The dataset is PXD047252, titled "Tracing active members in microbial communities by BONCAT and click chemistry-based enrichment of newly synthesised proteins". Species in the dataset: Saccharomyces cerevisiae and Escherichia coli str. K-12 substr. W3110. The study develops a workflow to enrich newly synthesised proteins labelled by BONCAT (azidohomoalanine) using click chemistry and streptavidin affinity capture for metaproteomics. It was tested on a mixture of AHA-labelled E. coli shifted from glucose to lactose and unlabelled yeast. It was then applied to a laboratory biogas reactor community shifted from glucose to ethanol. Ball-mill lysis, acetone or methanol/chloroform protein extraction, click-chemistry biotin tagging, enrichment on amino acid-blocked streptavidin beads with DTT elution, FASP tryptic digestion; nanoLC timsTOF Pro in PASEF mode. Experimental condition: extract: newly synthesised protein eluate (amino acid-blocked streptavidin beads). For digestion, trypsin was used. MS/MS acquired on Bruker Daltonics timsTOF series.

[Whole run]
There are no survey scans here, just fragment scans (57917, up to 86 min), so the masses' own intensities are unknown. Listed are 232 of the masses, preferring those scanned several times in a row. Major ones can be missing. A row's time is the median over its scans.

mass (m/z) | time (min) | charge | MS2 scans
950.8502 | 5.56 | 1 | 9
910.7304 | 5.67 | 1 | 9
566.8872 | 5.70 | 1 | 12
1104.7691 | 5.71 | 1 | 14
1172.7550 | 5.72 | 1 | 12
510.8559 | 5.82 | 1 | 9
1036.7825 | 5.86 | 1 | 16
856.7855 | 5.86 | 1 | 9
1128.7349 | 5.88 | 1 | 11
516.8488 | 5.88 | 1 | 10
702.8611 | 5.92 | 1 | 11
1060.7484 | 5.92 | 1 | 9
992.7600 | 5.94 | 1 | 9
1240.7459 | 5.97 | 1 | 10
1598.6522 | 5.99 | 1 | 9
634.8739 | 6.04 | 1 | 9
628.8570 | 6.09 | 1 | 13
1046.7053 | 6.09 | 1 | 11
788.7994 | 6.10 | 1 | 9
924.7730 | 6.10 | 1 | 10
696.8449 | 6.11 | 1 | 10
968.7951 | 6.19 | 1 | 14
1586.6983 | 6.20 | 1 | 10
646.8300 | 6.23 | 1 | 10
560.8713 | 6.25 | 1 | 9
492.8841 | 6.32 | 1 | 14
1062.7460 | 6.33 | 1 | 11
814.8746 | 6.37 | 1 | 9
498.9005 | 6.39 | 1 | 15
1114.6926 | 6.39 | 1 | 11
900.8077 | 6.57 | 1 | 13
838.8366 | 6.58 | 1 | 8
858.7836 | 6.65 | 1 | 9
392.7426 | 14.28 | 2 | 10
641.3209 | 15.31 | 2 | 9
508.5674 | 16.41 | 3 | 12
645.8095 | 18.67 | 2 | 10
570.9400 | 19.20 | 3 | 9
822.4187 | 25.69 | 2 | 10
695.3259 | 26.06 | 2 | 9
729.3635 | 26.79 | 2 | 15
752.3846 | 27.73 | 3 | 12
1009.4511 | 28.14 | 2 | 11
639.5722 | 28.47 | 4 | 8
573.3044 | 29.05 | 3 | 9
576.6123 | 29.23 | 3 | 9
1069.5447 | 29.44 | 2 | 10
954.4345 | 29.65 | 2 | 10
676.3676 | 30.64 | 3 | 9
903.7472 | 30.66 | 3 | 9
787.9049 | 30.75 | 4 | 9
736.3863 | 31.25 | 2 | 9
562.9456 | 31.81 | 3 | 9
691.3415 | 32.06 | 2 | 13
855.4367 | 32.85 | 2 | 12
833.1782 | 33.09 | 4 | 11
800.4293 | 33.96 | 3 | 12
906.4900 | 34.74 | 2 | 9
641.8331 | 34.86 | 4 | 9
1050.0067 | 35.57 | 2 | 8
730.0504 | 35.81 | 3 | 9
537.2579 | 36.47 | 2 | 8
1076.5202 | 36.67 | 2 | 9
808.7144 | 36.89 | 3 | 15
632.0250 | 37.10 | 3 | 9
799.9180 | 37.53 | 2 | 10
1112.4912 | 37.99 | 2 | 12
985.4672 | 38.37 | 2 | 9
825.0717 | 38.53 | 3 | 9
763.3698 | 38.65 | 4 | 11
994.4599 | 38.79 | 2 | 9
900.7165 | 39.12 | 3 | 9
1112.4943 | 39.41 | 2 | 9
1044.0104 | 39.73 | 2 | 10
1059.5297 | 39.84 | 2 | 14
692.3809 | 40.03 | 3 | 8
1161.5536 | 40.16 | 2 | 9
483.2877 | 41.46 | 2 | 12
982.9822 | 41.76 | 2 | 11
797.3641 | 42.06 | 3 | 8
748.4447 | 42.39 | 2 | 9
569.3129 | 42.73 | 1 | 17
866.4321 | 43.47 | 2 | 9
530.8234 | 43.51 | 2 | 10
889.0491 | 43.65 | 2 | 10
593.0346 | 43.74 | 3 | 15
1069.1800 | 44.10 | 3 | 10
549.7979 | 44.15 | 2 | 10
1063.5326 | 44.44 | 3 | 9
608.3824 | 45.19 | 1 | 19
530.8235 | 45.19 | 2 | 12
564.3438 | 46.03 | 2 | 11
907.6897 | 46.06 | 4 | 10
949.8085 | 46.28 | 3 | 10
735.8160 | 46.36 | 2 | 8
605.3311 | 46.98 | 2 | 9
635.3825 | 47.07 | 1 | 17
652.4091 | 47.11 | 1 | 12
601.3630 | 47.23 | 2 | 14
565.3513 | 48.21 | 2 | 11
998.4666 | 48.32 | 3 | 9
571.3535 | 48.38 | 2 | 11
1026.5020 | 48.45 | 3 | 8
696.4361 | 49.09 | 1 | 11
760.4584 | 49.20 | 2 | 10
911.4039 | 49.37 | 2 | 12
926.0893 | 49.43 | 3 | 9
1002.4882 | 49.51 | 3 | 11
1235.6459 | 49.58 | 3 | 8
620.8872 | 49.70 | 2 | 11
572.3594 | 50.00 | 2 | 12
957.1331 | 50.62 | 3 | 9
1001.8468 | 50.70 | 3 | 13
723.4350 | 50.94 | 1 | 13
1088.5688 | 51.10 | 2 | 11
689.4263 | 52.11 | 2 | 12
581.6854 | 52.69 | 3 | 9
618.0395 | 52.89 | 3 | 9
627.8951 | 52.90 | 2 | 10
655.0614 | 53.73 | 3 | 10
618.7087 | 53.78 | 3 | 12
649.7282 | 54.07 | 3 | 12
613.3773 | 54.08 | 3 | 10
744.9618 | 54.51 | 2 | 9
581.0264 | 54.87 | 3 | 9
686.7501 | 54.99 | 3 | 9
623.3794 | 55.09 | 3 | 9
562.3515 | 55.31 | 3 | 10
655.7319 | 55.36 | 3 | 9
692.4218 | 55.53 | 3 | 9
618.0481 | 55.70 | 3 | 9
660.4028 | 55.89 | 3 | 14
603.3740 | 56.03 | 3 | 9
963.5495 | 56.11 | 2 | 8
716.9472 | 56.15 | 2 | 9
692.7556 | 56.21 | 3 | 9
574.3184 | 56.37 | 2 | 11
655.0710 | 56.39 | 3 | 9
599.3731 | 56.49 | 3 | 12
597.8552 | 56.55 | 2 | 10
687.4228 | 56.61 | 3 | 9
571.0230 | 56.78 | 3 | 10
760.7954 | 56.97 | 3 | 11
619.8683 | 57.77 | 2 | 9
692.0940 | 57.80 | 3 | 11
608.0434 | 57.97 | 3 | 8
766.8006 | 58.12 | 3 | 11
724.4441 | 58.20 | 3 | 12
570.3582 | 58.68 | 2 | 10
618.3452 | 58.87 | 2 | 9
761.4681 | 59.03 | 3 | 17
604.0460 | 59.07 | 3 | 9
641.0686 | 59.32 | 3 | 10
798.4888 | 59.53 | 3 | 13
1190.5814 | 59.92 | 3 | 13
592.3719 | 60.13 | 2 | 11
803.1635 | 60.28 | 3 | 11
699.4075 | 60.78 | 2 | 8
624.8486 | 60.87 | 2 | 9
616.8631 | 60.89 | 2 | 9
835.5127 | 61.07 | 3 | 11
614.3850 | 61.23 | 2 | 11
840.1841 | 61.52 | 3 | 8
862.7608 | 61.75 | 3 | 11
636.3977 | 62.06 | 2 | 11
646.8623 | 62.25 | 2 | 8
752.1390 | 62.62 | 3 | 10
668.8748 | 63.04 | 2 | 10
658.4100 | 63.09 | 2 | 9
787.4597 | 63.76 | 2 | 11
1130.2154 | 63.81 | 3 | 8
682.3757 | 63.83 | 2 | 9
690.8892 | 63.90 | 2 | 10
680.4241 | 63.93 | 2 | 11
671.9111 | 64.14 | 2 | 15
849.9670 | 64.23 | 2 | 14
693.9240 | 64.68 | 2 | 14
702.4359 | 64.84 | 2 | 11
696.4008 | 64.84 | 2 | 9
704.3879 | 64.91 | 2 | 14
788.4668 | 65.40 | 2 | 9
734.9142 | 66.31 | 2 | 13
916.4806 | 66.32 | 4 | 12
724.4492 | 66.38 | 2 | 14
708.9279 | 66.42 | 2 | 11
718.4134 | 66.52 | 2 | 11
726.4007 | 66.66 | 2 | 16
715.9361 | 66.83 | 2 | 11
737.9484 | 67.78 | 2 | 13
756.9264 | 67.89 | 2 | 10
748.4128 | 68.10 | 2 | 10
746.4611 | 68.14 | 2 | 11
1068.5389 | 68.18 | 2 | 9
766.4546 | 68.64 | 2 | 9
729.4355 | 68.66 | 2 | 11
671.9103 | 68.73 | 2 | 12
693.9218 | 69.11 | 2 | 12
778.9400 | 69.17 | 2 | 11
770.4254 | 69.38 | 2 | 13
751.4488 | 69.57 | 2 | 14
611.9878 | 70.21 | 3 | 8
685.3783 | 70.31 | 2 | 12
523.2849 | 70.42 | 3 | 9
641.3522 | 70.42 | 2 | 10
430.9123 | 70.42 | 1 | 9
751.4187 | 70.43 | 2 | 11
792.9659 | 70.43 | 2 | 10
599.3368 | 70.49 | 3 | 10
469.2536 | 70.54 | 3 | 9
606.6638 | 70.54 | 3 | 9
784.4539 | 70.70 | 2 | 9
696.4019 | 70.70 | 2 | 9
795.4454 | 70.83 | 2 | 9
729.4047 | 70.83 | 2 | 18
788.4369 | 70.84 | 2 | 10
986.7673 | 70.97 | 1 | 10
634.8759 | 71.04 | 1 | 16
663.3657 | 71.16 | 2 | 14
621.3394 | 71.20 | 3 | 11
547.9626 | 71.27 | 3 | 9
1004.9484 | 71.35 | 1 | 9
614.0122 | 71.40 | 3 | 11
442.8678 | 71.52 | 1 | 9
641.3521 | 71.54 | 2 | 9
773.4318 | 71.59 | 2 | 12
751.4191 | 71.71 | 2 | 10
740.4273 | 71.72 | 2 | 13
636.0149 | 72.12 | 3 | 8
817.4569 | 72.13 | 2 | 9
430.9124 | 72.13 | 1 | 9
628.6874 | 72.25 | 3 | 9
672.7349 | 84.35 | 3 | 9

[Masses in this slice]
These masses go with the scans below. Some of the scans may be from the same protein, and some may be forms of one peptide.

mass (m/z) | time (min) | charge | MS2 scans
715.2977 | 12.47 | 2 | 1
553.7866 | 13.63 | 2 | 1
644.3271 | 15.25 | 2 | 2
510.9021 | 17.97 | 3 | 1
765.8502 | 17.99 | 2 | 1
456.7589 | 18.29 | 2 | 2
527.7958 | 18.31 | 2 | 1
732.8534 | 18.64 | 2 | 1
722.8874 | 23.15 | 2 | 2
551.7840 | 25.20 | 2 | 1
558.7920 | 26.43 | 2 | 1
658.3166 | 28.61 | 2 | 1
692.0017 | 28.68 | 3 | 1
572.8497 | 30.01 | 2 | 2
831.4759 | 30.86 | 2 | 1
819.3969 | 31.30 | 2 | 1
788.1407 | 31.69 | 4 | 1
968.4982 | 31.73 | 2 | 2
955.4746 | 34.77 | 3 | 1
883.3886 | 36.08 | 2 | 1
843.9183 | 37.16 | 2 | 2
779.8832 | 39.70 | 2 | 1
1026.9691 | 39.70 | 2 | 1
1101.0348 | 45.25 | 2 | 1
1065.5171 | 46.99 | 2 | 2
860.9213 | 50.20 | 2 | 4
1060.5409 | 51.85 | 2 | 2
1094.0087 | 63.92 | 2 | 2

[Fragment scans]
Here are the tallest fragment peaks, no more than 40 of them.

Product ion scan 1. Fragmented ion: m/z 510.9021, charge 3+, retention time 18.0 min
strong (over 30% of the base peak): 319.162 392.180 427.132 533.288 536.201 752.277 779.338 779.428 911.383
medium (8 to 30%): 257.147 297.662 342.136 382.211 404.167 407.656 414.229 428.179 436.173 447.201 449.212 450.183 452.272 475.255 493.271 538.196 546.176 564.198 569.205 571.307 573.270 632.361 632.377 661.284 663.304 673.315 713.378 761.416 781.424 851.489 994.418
Peak assignments: {"319.162": "y3 +DGK", "533.288": "y5 +TI", "632.361": "y6 +V", "779.428": "y7 +F", "752.277": "b6", "450.183": "b7++ +F", "414.229": "y4-H2O", "761.416": "y7-H2O", "663.304": "y11-NH3++", "404.167": "EHH internal", "564.198": "C[Carbamidomethyl]EHH internal"}
Plausible peptides:
#1 STC[Carbamidomethyl]EHHFVTIDGK [65%]
Protein: GTP cyclohydrolase 1 (folE, P0A6T7), if the peptide is right

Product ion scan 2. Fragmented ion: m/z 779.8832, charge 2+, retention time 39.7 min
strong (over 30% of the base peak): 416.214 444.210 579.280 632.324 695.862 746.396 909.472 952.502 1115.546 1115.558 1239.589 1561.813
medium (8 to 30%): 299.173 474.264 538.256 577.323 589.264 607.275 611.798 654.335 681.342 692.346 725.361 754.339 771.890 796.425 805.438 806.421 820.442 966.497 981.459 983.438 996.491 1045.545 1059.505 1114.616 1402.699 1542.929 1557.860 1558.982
Peak assignments: {"577.323": "y5", "692.346": "y6 +D", "805.438": "y7 +I", "952.502": "y8 +F", "1115.558": "y9 +Y", "444.210": "b5", "607.275": "b6 +Y", "754.339": "b7 +F", "1239.589": "b11", "589.264": "b6-H2O", "416.214": "a5", "579.280": "a6"}
Plausible peptides:
#1 SGEGLYFIDKELST [90%]
Protein: Bacterial non-heme ferritin (ftnA, P0A9A0)

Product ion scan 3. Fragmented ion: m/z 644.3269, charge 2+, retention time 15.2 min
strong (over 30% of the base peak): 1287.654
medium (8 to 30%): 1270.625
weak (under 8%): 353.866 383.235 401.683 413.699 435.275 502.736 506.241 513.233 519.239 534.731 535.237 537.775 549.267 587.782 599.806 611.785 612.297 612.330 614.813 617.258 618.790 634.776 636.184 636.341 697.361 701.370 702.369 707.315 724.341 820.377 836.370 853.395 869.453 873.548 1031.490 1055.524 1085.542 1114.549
Peak assignments: {"435.275": "y3 +FLR", "701.370": "y5 +HE", "724.341": "b6", "853.395": "b7 +E", "1055.524": "y8-NH3", "707.315": "b6-NH3", "836.370": "b7-NH3", "1287.654": "precursor"}
Plausible peptides:
#1 SQNTRHEFLR [65%]
Protein: GTP cyclohydrolase 1 (folE, P0A6T7), if the peptide is right

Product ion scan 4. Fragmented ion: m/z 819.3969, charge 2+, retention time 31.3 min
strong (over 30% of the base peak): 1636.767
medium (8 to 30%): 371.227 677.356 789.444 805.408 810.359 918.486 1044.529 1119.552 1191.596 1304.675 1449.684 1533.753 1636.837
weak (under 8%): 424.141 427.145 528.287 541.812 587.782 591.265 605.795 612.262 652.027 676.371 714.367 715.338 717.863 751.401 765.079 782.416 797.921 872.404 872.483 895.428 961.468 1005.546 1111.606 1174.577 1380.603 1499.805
Peak assignments: {"591.265": "y6", "676.371": "b6", "789.444": "b7 +I", "918.486": "b8 +E", "1449.684": "b13"}
Plausible peptides:
#1 GFKTEIIEESEGEVA [90%]
Protein: Peptide chain release factor 2 (prfB, P66024)

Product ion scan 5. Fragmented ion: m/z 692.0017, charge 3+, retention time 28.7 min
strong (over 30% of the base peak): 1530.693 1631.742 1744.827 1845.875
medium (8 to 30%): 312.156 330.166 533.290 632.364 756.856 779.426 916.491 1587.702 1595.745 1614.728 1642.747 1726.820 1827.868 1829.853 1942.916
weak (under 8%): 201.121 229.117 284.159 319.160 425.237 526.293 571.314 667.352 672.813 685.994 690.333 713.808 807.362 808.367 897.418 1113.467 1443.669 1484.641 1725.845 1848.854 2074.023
Peak assignments: {"319.160": "y3 +DGK", "533.290": "y5 +TI", "632.364": "y6 +V", "779.426": "y7 +F", "916.491": "y8 +H", "1443.669": "y12", "1530.693": "y13 +S", "1631.742": "y14 +T", "1744.827": "y15 +L", "1845.875": "y16 +T", "229.117": "b2 +DI", "330.166": "b3 +T", "1642.747": "b14", "1614.728": "y14-NH3", "807.362": "y14-H2O++", "1726.820": "y15-H2O", "1827.868": "y16-H2O", "312.156": "b3-H2O", "425.237": "b4-H2O", "201.121": "a2", "685.994": "precursor-H2O+++"}
Plausible peptides:
#1 DITLTSTC[Carbamidomethyl]EHHFVTIDGK [99%]
Protein: GTP cyclohydrolase 1 (folE, P0A6T7)

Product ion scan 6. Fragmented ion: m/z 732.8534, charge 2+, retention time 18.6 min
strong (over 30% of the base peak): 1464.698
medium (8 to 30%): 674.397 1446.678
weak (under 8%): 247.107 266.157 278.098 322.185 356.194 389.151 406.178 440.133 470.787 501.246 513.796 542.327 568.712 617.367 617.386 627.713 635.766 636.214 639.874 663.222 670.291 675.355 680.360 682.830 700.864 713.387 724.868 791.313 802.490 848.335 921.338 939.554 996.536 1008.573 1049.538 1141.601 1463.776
Peak assignments: {"322.185": "y2 +FR", "617.386": "y5 +PVV", "674.397": "y6 +G", "802.490": "y7 +K", "939.554": "y8 +H", "513.796": "y9++ +S", "1141.601": "y10 +D", "663.222": "b5", "791.313": "b6 +K", "848.335": "b7 +G", "1008.573": "y9-H2O", "1464.698": "precursor"}
Plausible peptides:
#1 C[Carbamidomethyl]YDSHKGPVVFR [99%]
Protein: Branched-chain-amino-acid aminotransferase (ilvE, P0AB82)

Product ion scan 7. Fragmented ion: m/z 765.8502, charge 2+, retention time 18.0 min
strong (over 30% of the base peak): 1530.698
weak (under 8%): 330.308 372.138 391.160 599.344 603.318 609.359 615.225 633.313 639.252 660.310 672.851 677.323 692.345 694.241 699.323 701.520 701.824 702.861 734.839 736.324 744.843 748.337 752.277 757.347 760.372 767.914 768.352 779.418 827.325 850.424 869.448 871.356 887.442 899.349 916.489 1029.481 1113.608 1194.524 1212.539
Peak assignments: {"779.418": "y7", "916.489": "y8 +H", "615.225": "b5", "752.277": "b6 +H", "899.349": "b7 +F", "1212.539": "b10 +VTI", "1194.524": "b10-H2O", "871.356": "a7", "757.347": "precursor-NH3++", "1530.698": "precursor"}
Plausible peptides:
#1 STC[Carbamidomethyl]EHHFVTIDGK [65%]
Protein: GTP cyclohydrolase 1 (folE, P0A6T7), if the peptide is right

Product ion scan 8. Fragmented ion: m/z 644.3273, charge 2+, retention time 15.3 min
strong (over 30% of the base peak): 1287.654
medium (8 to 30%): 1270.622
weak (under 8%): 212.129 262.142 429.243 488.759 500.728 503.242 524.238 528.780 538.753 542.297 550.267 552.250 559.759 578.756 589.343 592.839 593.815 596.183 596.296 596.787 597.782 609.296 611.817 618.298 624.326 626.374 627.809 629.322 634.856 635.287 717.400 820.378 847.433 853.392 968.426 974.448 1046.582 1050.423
Peak assignments: {"429.243": "y6++", "853.392": "b7", "500.728": "b8++ +F", "1287.654": "precursor"}
Plausible peptides:
#1 SQNTRHEFLR [55%]
Protein: GTP cyclohydrolase 1 (folE, P0A6T7), if the peptide is right

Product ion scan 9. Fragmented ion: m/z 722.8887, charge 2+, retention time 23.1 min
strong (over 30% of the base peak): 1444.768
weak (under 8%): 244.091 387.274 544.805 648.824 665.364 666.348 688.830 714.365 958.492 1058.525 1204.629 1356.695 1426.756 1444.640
Peak assignments: {"387.274": "y3 +VLR", "544.805": "y9++", "666.348": "y11++ +QD", "1058.525": "b9", "958.492": "y8-NH3", "714.365": "precursor-NH3++", "1444.768": "precursor"}
Plausible peptides:
#1 IQDLTERSDVLR [90%]
Protein: Peptide chain release factor 2 (prfB, P66024)

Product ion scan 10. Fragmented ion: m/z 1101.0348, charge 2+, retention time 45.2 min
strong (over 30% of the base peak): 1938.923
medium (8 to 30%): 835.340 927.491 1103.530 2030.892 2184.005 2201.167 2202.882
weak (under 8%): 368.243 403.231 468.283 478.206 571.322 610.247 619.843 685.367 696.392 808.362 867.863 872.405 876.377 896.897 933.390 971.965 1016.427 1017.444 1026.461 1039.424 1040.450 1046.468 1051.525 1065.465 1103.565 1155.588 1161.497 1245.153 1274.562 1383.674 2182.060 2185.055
Peak assignments: {"403.231": "y3 +DLR", "571.322": "y5 +PA", "685.367": "y6 +N", "927.491": "y8 +EI", "1155.588": "y10 +DI", "1938.923": "y17", "933.390": "b8", "1046.468": "b9 +I", "1161.497": "b10 +D", "1274.562": "b11 +I"}
Plausible peptides:
#1 VYPEVDDDIDIEINPADLR [90%]
Protein: Peptide chain release factor 2 (prfB, P66024)

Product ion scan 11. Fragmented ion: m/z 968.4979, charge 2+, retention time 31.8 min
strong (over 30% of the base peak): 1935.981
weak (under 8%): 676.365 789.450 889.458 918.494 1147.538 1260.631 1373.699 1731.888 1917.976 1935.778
Against scan 4, this peptide measures about 298.20 Da heavier. The peaks in common include that scan's b6, b7 and b8. Moved by the same mass: scan 4's y6 to 889.458 (y9 here).
Peak assignments: {"889.458": "y9", "1147.538": "y11 +EE", "1260.631": "y12 +I", "1373.699": "y13 +I", "1731.888": "y16 +KTE", "676.365": "b6", "789.450": "b7 +I", "918.494": "b8 +E", "1935.981": "precursor"}
Plausible peptides:
#1 GFKTEIIEESEGEVAGIK [90%]
Protein: Peptide chain release factor 2 (prfB, P66024)

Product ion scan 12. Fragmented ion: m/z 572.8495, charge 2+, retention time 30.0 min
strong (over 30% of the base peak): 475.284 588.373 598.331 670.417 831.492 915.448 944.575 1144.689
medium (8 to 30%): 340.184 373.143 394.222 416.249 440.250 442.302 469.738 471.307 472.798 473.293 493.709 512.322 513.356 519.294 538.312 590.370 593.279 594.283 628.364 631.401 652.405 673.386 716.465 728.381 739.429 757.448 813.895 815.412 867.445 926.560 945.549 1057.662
Peak assignments: {"475.284": "y5", "588.373": "y6 +L", "716.465": "y7 +K", "831.492": "y8 +D", "416.249": "y8++", "944.575": "y9 +I", "472.798": "y9++", "1057.662": "y10 +I", "670.417": "b6", "757.448": "b7 +S", "926.560": "y9-H2O", "652.405": "b6-H2O", "739.429": "b7-H2O", "1144.689": "precursor", "442.302": "KLSL internal"}
Plausible peptides:
#1 SIIDKLSLAGK [99%]
Protein: Bacterial non-heme ferritin (ftnA, P0A9A0)

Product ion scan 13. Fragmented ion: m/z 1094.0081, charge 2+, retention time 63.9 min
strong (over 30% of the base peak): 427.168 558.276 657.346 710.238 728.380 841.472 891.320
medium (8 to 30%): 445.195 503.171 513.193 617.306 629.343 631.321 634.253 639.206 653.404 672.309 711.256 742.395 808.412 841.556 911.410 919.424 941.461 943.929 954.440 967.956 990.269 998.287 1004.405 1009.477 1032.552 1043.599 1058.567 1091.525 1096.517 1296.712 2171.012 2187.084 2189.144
Peak assignments: none
Plausible peptides: unidentified

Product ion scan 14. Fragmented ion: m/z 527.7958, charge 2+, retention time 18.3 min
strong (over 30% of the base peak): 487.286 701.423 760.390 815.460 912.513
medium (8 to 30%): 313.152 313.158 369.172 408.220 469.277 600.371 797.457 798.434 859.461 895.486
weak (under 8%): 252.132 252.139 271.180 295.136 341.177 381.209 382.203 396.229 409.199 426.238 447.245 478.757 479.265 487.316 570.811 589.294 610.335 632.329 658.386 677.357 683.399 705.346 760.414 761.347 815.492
Peak assignments: {"487.286": "y5", "600.371": "y6 +I", "701.423": "y7 +T", "815.460": "y8 +N", "912.513": "y9 +P", "469.277": "y5-H2O", "797.457": "y8-H2O", "798.434": "y8-NH3", "895.486": "y9-NH3", "313.152": "PNT internal"}
Plausible peptides:
#1 AAPNTIPTAAK [99%]
Protein: Branched-chain-amino-acid aminotransferase (ilvE, P0AB82)

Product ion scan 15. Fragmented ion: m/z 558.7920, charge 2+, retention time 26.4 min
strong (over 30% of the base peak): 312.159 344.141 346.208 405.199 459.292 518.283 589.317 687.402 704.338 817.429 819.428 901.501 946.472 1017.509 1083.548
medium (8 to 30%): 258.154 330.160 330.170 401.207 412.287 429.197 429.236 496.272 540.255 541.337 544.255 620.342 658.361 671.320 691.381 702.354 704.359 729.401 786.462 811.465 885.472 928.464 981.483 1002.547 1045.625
Peak assignments: {"405.199": "y3 +EEK", "518.283": "y4 +L", "589.317": "y5 +A", "704.338": "y6 +D", "817.429": "y7 +L", "946.472": "y8 +E", "1017.509": "y9 +A", "928.464": "y8-H2O", "429.197": "AELD internal"}
Plausible peptides:
#1 VAELDALEEK [99%]
Protein: Peptide chain release factor 2 (prfB, P66024)

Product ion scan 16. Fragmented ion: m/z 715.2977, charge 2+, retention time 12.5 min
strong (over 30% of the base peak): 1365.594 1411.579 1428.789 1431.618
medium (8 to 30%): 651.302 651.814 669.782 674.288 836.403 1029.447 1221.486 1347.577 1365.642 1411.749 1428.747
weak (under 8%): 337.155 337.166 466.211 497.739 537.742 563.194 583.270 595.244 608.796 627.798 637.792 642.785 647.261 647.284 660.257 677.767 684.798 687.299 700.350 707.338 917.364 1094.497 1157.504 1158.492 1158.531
Peak assignments: {"1221.486": "y9", "337.166": "b3 +HAQ", "466.211": "b4 +E", "595.244": "b5 +E", "1029.447": "y8-CH4SO", "1157.504": "y9-CH4SO"}
Plausible peptides:
#1 HAQEEM[Oxidation]THM[Oxidation]QR [90%]
Protein: Bacterial non-heme ferritin (ftnA, P0A9A0)

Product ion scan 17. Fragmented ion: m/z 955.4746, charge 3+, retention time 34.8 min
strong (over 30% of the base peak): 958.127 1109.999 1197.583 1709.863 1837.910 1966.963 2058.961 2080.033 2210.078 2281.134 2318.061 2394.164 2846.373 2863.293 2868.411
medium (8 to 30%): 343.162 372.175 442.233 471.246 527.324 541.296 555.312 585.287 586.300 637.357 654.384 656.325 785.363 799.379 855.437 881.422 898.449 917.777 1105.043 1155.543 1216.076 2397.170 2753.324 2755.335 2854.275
Peak assignments: {"1709.863": "y15", "855.437": "y15++", "1837.910": "y16 +Q", "1966.963": "y17 +E", "2080.033": "y18 +L", "1105.043": "y19++ +E", "2394.164": "y21 +NA", "1197.583": "y21++", "917.777": "y24+++ +EEV", "372.175": "b3 +LEE", "471.246": "b4 +V", "585.287": "b5 +N", "656.325": "b6 +A", "785.363": "b7 +E", "898.449": "b8 +L", "1155.543": "b10 +EQ", "881.422": "b8-NH3", "343.162": "EVN internal"}
Plausible peptides:
#1 LEEVNAELEQPDVWNEPERAQALGK [90%]
Protein: Peptide chain release factor 2 (prfB, P66024)

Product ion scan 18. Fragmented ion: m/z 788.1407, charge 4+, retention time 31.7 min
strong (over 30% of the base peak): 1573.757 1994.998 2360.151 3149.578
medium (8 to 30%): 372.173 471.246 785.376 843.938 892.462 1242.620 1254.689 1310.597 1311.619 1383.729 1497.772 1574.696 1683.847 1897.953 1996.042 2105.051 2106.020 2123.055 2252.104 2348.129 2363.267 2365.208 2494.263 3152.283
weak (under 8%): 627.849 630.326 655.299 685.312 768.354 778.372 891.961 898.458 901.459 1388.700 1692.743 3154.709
Relative to scan 17, this peptide measures about 285.13 Da heavier. The peaks in common include that scan's b3, b4, b7 and b8. Moved by the same mass: that scan's y15 to 1994.998 (y17 here), y16 to 2123.055 (y18 here), y17 to 2252.104 (y19 here), y18 to 2365.208 (y20 here).
Peak assignments: {"1254.689": "y11", "627.849": "y11++", "1383.729": "y12 +E", "1497.772": "y13 +N", "1683.847": "y14 +W", "891.961": "y15++ +V", "1897.953": "y16 +D", "1994.998": "y17 +P", "2123.055": "y18 +Q", "2252.104": "y19 +E", "2365.208": "y20 +L", "2494.263": "y21 +E", "372.173": "b3 +LEE", "471.246": "b4 +V", "785.376": "b7 +NAE", "898.458": "b8 +L", "2105.051": "y18-H2O", "2106.020": "y18-NH3", "2348.129": "y20-NH3", "768.354": "b7-NH3", "892.462": "y15++ 13C"}
Plausible peptides:
#1 LEEVNAELEQPDVWNEPERAQALGKER [99%]
Protein: Peptide chain release factor 2 (prfB, P66024)

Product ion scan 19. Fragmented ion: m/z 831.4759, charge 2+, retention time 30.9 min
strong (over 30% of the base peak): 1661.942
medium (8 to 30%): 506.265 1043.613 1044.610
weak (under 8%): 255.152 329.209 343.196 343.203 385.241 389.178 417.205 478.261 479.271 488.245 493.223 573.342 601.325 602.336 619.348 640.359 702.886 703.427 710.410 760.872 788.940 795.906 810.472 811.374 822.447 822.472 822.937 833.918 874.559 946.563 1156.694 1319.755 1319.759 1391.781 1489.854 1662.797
Peak assignments: {"703.427": "y7", "946.563": "y9 +KD", "1043.613": "y10 +P", "1156.694": "y11 +I", "1319.755": "y12 +Y", "1489.854": "y14 +VA", "343.196": "b4", "506.265": "b5 +Y", "619.348": "b6 +I", "488.245": "b5-H2O", "601.325": "b6-H2O", "822.472": "precursor-H2O++", "1661.942": "precursor"}
Plausible peptides:
#1 ATVAYIPKDSVIGLSK [90%]
Protein: GTP cyclohydrolase 1 (folE, P0A6T7)

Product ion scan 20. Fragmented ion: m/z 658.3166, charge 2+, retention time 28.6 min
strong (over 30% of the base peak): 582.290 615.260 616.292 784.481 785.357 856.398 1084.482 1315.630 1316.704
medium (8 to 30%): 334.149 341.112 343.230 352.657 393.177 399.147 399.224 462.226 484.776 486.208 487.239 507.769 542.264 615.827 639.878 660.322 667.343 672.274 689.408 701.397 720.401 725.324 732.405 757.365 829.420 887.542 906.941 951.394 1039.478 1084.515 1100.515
Peak assignments: {"486.208": "b4", "615.260": "b5 +E", "672.274": "b6 +G", "785.357": "b7 +I", "393.177": "b7++", "856.398": "b8 +A", "1084.515": "b10 +LD", "757.365": "a7", "1315.630": "precursor", "399.224": "ALDV internal"}
Plausible peptides:
#1 HGYQEGIALDVN [99%]
Protein: Branched-chain-amino-acid aminotransferase (ilvE, P0AB82)

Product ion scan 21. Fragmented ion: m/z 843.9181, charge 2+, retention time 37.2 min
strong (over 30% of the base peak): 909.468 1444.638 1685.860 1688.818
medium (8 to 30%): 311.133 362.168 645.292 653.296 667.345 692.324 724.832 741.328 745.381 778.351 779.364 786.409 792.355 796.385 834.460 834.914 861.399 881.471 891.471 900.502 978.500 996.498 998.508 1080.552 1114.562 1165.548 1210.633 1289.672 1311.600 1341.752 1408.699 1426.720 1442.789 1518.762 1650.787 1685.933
Peak assignments: {"362.168": "y3 +TQN", "778.351": "y7", "311.133": "b2 +YF", "667.345": "b5 +IDK", "796.385": "b6 +E", "909.468": "b7 +L", "996.498": "b8 +S", "1210.633": "b10 +TL", "1426.720": "b12 +DT", "779.364": "b6-NH3", "891.471": "b7-H2O", "978.500": "b8-H2O", "1408.699": "b12-H2O", "881.471": "a7", "834.914": "precursor-H2O++"}
Plausible peptides:
#1 YFIDKELSTLDTQN [99%]
Protein: Bacterial non-heme ferritin (ftnA, P0A9A0)

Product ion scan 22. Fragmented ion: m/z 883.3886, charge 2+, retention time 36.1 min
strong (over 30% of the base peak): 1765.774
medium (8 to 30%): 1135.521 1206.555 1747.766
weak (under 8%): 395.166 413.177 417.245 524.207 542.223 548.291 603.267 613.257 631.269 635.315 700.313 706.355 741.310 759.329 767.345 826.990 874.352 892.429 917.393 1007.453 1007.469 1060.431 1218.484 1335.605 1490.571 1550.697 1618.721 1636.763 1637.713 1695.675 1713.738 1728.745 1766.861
Peak assignments: {"417.245": "y3 +LER", "548.291": "y4 +M", "635.315": "y5 +S", "706.355": "y6 +A", "892.429": "y7 +W", "1007.469": "y8 +D", "1135.521": "y9 +Q", "1206.555": "y10 +A", "1335.605": "y11 +E", "1550.697": "y14 +GGT", "1637.713": "y15 +S", "631.269": "b8", "759.329": "b9 +Q", "874.352": "b10 +D", "1060.431": "b11 +W", "1218.484": "b13 +AS", "767.345": "y14-NH3++", "413.177": "b6-H2O", "542.223": "b7-H2O", "613.257": "b8-H2O", "741.310": "b9-H2O", "1765.774": "precursor"}
Plausible peptides:
#1 AGSGGTEAQDWASMLER [99%]
Protein: Peptide chain release factor 2 (prfB, P66024)

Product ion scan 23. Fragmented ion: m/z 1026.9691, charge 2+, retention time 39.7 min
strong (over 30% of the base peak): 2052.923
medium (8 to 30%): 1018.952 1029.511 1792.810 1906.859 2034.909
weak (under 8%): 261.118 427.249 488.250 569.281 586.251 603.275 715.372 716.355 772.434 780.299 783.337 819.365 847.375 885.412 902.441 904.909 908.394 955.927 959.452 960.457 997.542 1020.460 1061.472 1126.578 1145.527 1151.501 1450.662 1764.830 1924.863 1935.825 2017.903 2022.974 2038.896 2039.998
Peak assignments: {"261.118": "y2 +NQ", "488.250": "y4 +QV", "603.275": "y5 +D", "716.355": "y6 +L", "902.441": "y7 +W", "959.452": "y8 +G", "1145.527": "y9 +W", "780.299": "b7", "908.394": "b8 +K", "1151.501": "b10 +WG", "1450.662": "b12 +WL", "783.337": "b13++ +D", "847.375": "b14++ +Q", "1792.810": "b15 +V", "1906.859": "b16 +N", "586.251": "y5-NH3", "885.412": "y7-NH3", "2052.923": "precursor"}
Plausible peptides:
#1 FTGETEDKWGWLDQVNQ [99%]
Protein: Branched-chain-amino-acid aminotransferase (ilvE, P0AB82)

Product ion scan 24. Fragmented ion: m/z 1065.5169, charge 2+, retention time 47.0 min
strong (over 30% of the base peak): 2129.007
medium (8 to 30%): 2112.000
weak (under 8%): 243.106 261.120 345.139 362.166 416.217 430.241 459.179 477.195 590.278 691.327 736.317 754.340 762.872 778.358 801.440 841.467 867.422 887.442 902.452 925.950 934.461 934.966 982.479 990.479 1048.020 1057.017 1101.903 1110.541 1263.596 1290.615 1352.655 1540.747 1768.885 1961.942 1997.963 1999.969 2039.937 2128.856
Against scan 21, this peptide measures about 443.20 Da heavier. Recurring here: scan 21's y3 and y7. Shifted by that mass: scan 21's b2 to 754.340 (b7 here), b5 to 1110.541 (b10 here), b7 to 1352.655 (b12 here).
Peak assignments: {"261.120": "y2 +QN", "362.166": "y3 +T", "477.195": "y4 +D", "590.278": "y5 +L", "691.327": "y6 +T", "778.358": "y7 +S", "1263.596": "y11", "754.340": "b7", "867.422": "b8 +I", "1110.541": "b10 +DK", "1352.655": "b12 +EL", "1540.747": "b14 +ST", "1768.885": "b16 +LD", "1997.963": "b18 +TQ", "345.139": "y3-NH3", "459.179": "y4-H2O", "736.317": "b7-H2O", "990.479": "b18-H2O++", "1057.017": "precursor-NH3++"}
Plausible peptides:
#1 SGEGLYFIDKELSTLDTQN [99%]
Protein: Bacterial non-heme ferritin (ftnA, P0A9A0)

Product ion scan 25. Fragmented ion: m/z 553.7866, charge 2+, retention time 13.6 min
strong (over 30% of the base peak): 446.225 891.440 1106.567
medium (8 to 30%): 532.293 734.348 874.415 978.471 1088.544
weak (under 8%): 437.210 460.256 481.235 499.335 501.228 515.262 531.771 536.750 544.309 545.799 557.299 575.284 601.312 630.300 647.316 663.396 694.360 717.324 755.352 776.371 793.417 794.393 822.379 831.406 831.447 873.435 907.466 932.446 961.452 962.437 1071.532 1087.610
Peak assignments: {"532.293": "y5", "647.316": "y6 +D", "794.393": "y7 +F", "891.440": "y8 +P", "446.225": "y8++", "978.471": "y9 +S", "460.256": "b4", "575.284": "b5 +D", "776.371": "b8 +SGG", "932.446": "b9 +R", "515.262": "y5-NH3", "630.300": "y6-NH3", "873.435": "y8-H2O", "874.415": "y8-NH3", "961.452": "y9-NH3", "481.235": "y9-NH3++", "1106.567": "precursor"}
Plausible peptides:
#1 KSPFDSGGRR [99%]
Protein: Peptide chain release factor 2 (prfB, P66024)

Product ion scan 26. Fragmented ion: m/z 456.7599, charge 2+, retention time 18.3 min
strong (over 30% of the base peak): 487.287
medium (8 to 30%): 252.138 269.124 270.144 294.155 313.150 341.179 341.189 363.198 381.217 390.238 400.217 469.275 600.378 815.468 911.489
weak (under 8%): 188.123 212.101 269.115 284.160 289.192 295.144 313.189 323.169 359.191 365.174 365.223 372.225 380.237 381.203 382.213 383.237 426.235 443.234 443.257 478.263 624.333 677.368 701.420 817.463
Relative to scan 14, this peptide measures about 142.07 Da lighter. Shared peaks include that scan's y5, y6, y7 and y8.
Peak assignments: {"289.192": "y3 +AAK", "390.238": "y4 +T", "487.287": "y5 +P", "600.378": "y6 +I", "701.420": "y7 +T", "815.468": "y8 +N", "212.101": "b2 +PN", "313.150": "b3 +T", "426.235": "b4 +I", "624.333": "b6 +PT", "372.225": "y4-H2O", "469.275": "y5-H2O", "295.144": "b3-H2O", "677.368": "b7-H2O", "270.144": "PTA internal", "341.179": "PTAA internal"}
Plausible peptides:
#1 PNTIPTAAK [99%]
Protein: Branched-chain-amino-acid aminotransferase (ilvE, P0AB82)

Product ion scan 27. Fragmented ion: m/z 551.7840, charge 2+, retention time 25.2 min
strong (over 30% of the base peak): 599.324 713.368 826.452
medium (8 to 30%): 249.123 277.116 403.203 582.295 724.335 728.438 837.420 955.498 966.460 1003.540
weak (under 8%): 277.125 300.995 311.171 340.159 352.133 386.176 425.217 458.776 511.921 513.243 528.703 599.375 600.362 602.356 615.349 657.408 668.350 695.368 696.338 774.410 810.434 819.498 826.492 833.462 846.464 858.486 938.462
Peak assignments: {"403.203": "y3 +NNR", "599.324": "y5 +PV", "713.368": "y6 +N", "826.452": "y7 +I", "955.498": "y8 +E", "277.116": "b2 +FE", "386.176": "y3-NH3", "582.295": "y5-NH3", "696.338": "y6-NH3", "938.462": "y8-NH3", "249.123": "a2", "311.171": "NPV internal"}
Plausible peptides:
#1 FEINPVNNR [99%]
Protein: Peptide chain release factor 2 (prfB, P66024)

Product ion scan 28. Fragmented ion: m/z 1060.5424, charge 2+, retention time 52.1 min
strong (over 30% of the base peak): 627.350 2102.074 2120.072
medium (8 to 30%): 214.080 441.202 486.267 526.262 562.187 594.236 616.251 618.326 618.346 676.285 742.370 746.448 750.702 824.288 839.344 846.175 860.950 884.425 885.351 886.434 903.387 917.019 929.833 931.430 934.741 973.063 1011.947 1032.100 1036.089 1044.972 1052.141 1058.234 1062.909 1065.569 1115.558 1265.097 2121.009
Peak assignments: {"618.346": "y6", "627.350": "b6", "742.370": "b7 +D", "886.434": "b9 +GS"}
Plausible peptides:
#1 NTQAVLDGSLDQFIEASLKA [60%]
Protein: Peptide chain release factor 2 (prfB, P66024), if the peptide is right

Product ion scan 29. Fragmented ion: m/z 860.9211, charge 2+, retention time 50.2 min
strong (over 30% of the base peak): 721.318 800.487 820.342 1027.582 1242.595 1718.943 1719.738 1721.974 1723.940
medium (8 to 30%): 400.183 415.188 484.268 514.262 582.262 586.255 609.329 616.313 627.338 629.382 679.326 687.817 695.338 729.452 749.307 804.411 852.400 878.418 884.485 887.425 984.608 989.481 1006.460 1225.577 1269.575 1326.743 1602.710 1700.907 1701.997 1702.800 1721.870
Peak assignments: {"415.188": "b4", "514.262": "b5 +V", "627.338": "b6 +L", "1242.595": "b12", "609.329": "b6-H2O", "1225.577": "b12-NH3", "852.400": "precursor-NH3++"}
Plausible peptides:
#1 NTQAVLDGSLDQFIEA [75%]
Protein: Peptide chain release factor 2 (prfB, P66024), if the peptide is right

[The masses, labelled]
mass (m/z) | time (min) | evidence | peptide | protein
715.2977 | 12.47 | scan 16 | HAQEEM[Oxidation]THM[Oxidation]QR | ftnA
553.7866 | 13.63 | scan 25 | KSPFDSGGRR | prfB
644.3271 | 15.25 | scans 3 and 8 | SQNTRHEFLR (uncertain) | folE, if the peptide is right
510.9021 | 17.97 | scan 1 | STC[Carbamidomethyl]EHHFVTIDGK (uncertain) | folE, if the peptide is right
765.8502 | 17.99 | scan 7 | STC[Carbamidomethyl]EHHFVTIDGK (uncertain) | folE, if the peptide is right
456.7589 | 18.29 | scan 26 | PNTIPTAAK | ilvE
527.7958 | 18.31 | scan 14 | AAPNTIPTAAK | ilvE
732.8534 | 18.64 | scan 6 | C[Carbamidomethyl]YDSHKGPVVFR | ilvE
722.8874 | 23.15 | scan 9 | IQDLTERSDVLR | prfB
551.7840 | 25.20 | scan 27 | FEINPVNNR | prfB
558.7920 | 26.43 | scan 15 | VAELDALEEK | prfB
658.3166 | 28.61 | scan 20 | HGYQEGIALDVN | ilvE
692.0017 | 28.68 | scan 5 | DITLTSTC[Carbamidomethyl]EHHFVTIDGK | folE
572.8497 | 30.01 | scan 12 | SIIDKLSLAGK | ftnA
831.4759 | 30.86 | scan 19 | ATVAYIPKDSVIGLSK | folE
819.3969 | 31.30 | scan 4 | GFKTEIIEESEGEVA | prfB
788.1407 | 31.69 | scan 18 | LEEVNAELEQPDVWNEPERAQALGKER | prfB
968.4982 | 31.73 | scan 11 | GFKTEIIEESEGEVAGIK | prfB
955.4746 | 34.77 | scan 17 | LEEVNAELEQPDVWNEPERAQALGK | prfB
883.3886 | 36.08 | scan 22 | AGSGGTEAQDWASMLER | prfB
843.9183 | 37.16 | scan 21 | YFIDKELSTLDTQN | ftnA
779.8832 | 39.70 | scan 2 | SGEGLYFIDKELST | ftnA
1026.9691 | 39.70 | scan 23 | FTGETEDKWGWLDQVNQ | ilvE
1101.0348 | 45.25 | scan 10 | VYPEVDDDIDIEINPADLR | prfB
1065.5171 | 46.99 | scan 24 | SGEGLYFIDKELSTLDTQN | ftnA
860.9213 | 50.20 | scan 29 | NTQAVLDGSLDQFIEA (uncertain) | prfB, if the peptide is right
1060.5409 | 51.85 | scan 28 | NTQAVLDGSLDQFIEASLKA (uncertain) | prfB, if the peptide is right
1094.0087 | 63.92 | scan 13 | not assigned | -

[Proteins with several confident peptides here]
- Scans 2, 12, 16, 21 and 24: 5 peptides of Bacterial non-heme ferritin (ftnA, P0A9A0). These scans cover residues 46-56 and 136-165 of its 165 residues.
- Scans 4, 9, 10, 11, 15, 17, 18, 22, 25 and 27: 10 peptides of Peptide chain release factor 2 (prfB, P66024). These scans cover residues 2-22, 34-60, 100-109, 134-150, 160-177, 204-213 and 222-240 of its 365 residues. Scans 28 and 29 may belong here too.
- Scans 5 and 19: 2 peptides of GTP cyclohydrolase 1 (folE, P0A6T7). These scans cover residues 104-137 of its 222 residues. Scans 1, 3, 7 and 8 may belong here too.
- Scans 6, 14, 20, 23 and 26: 5 peptides of Branched-chain-amino-acid aminotransferase (ilvE, P0AB82). These scans cover residues 42-53, 150-160, 178-189 and 293-309 of its 309 residues.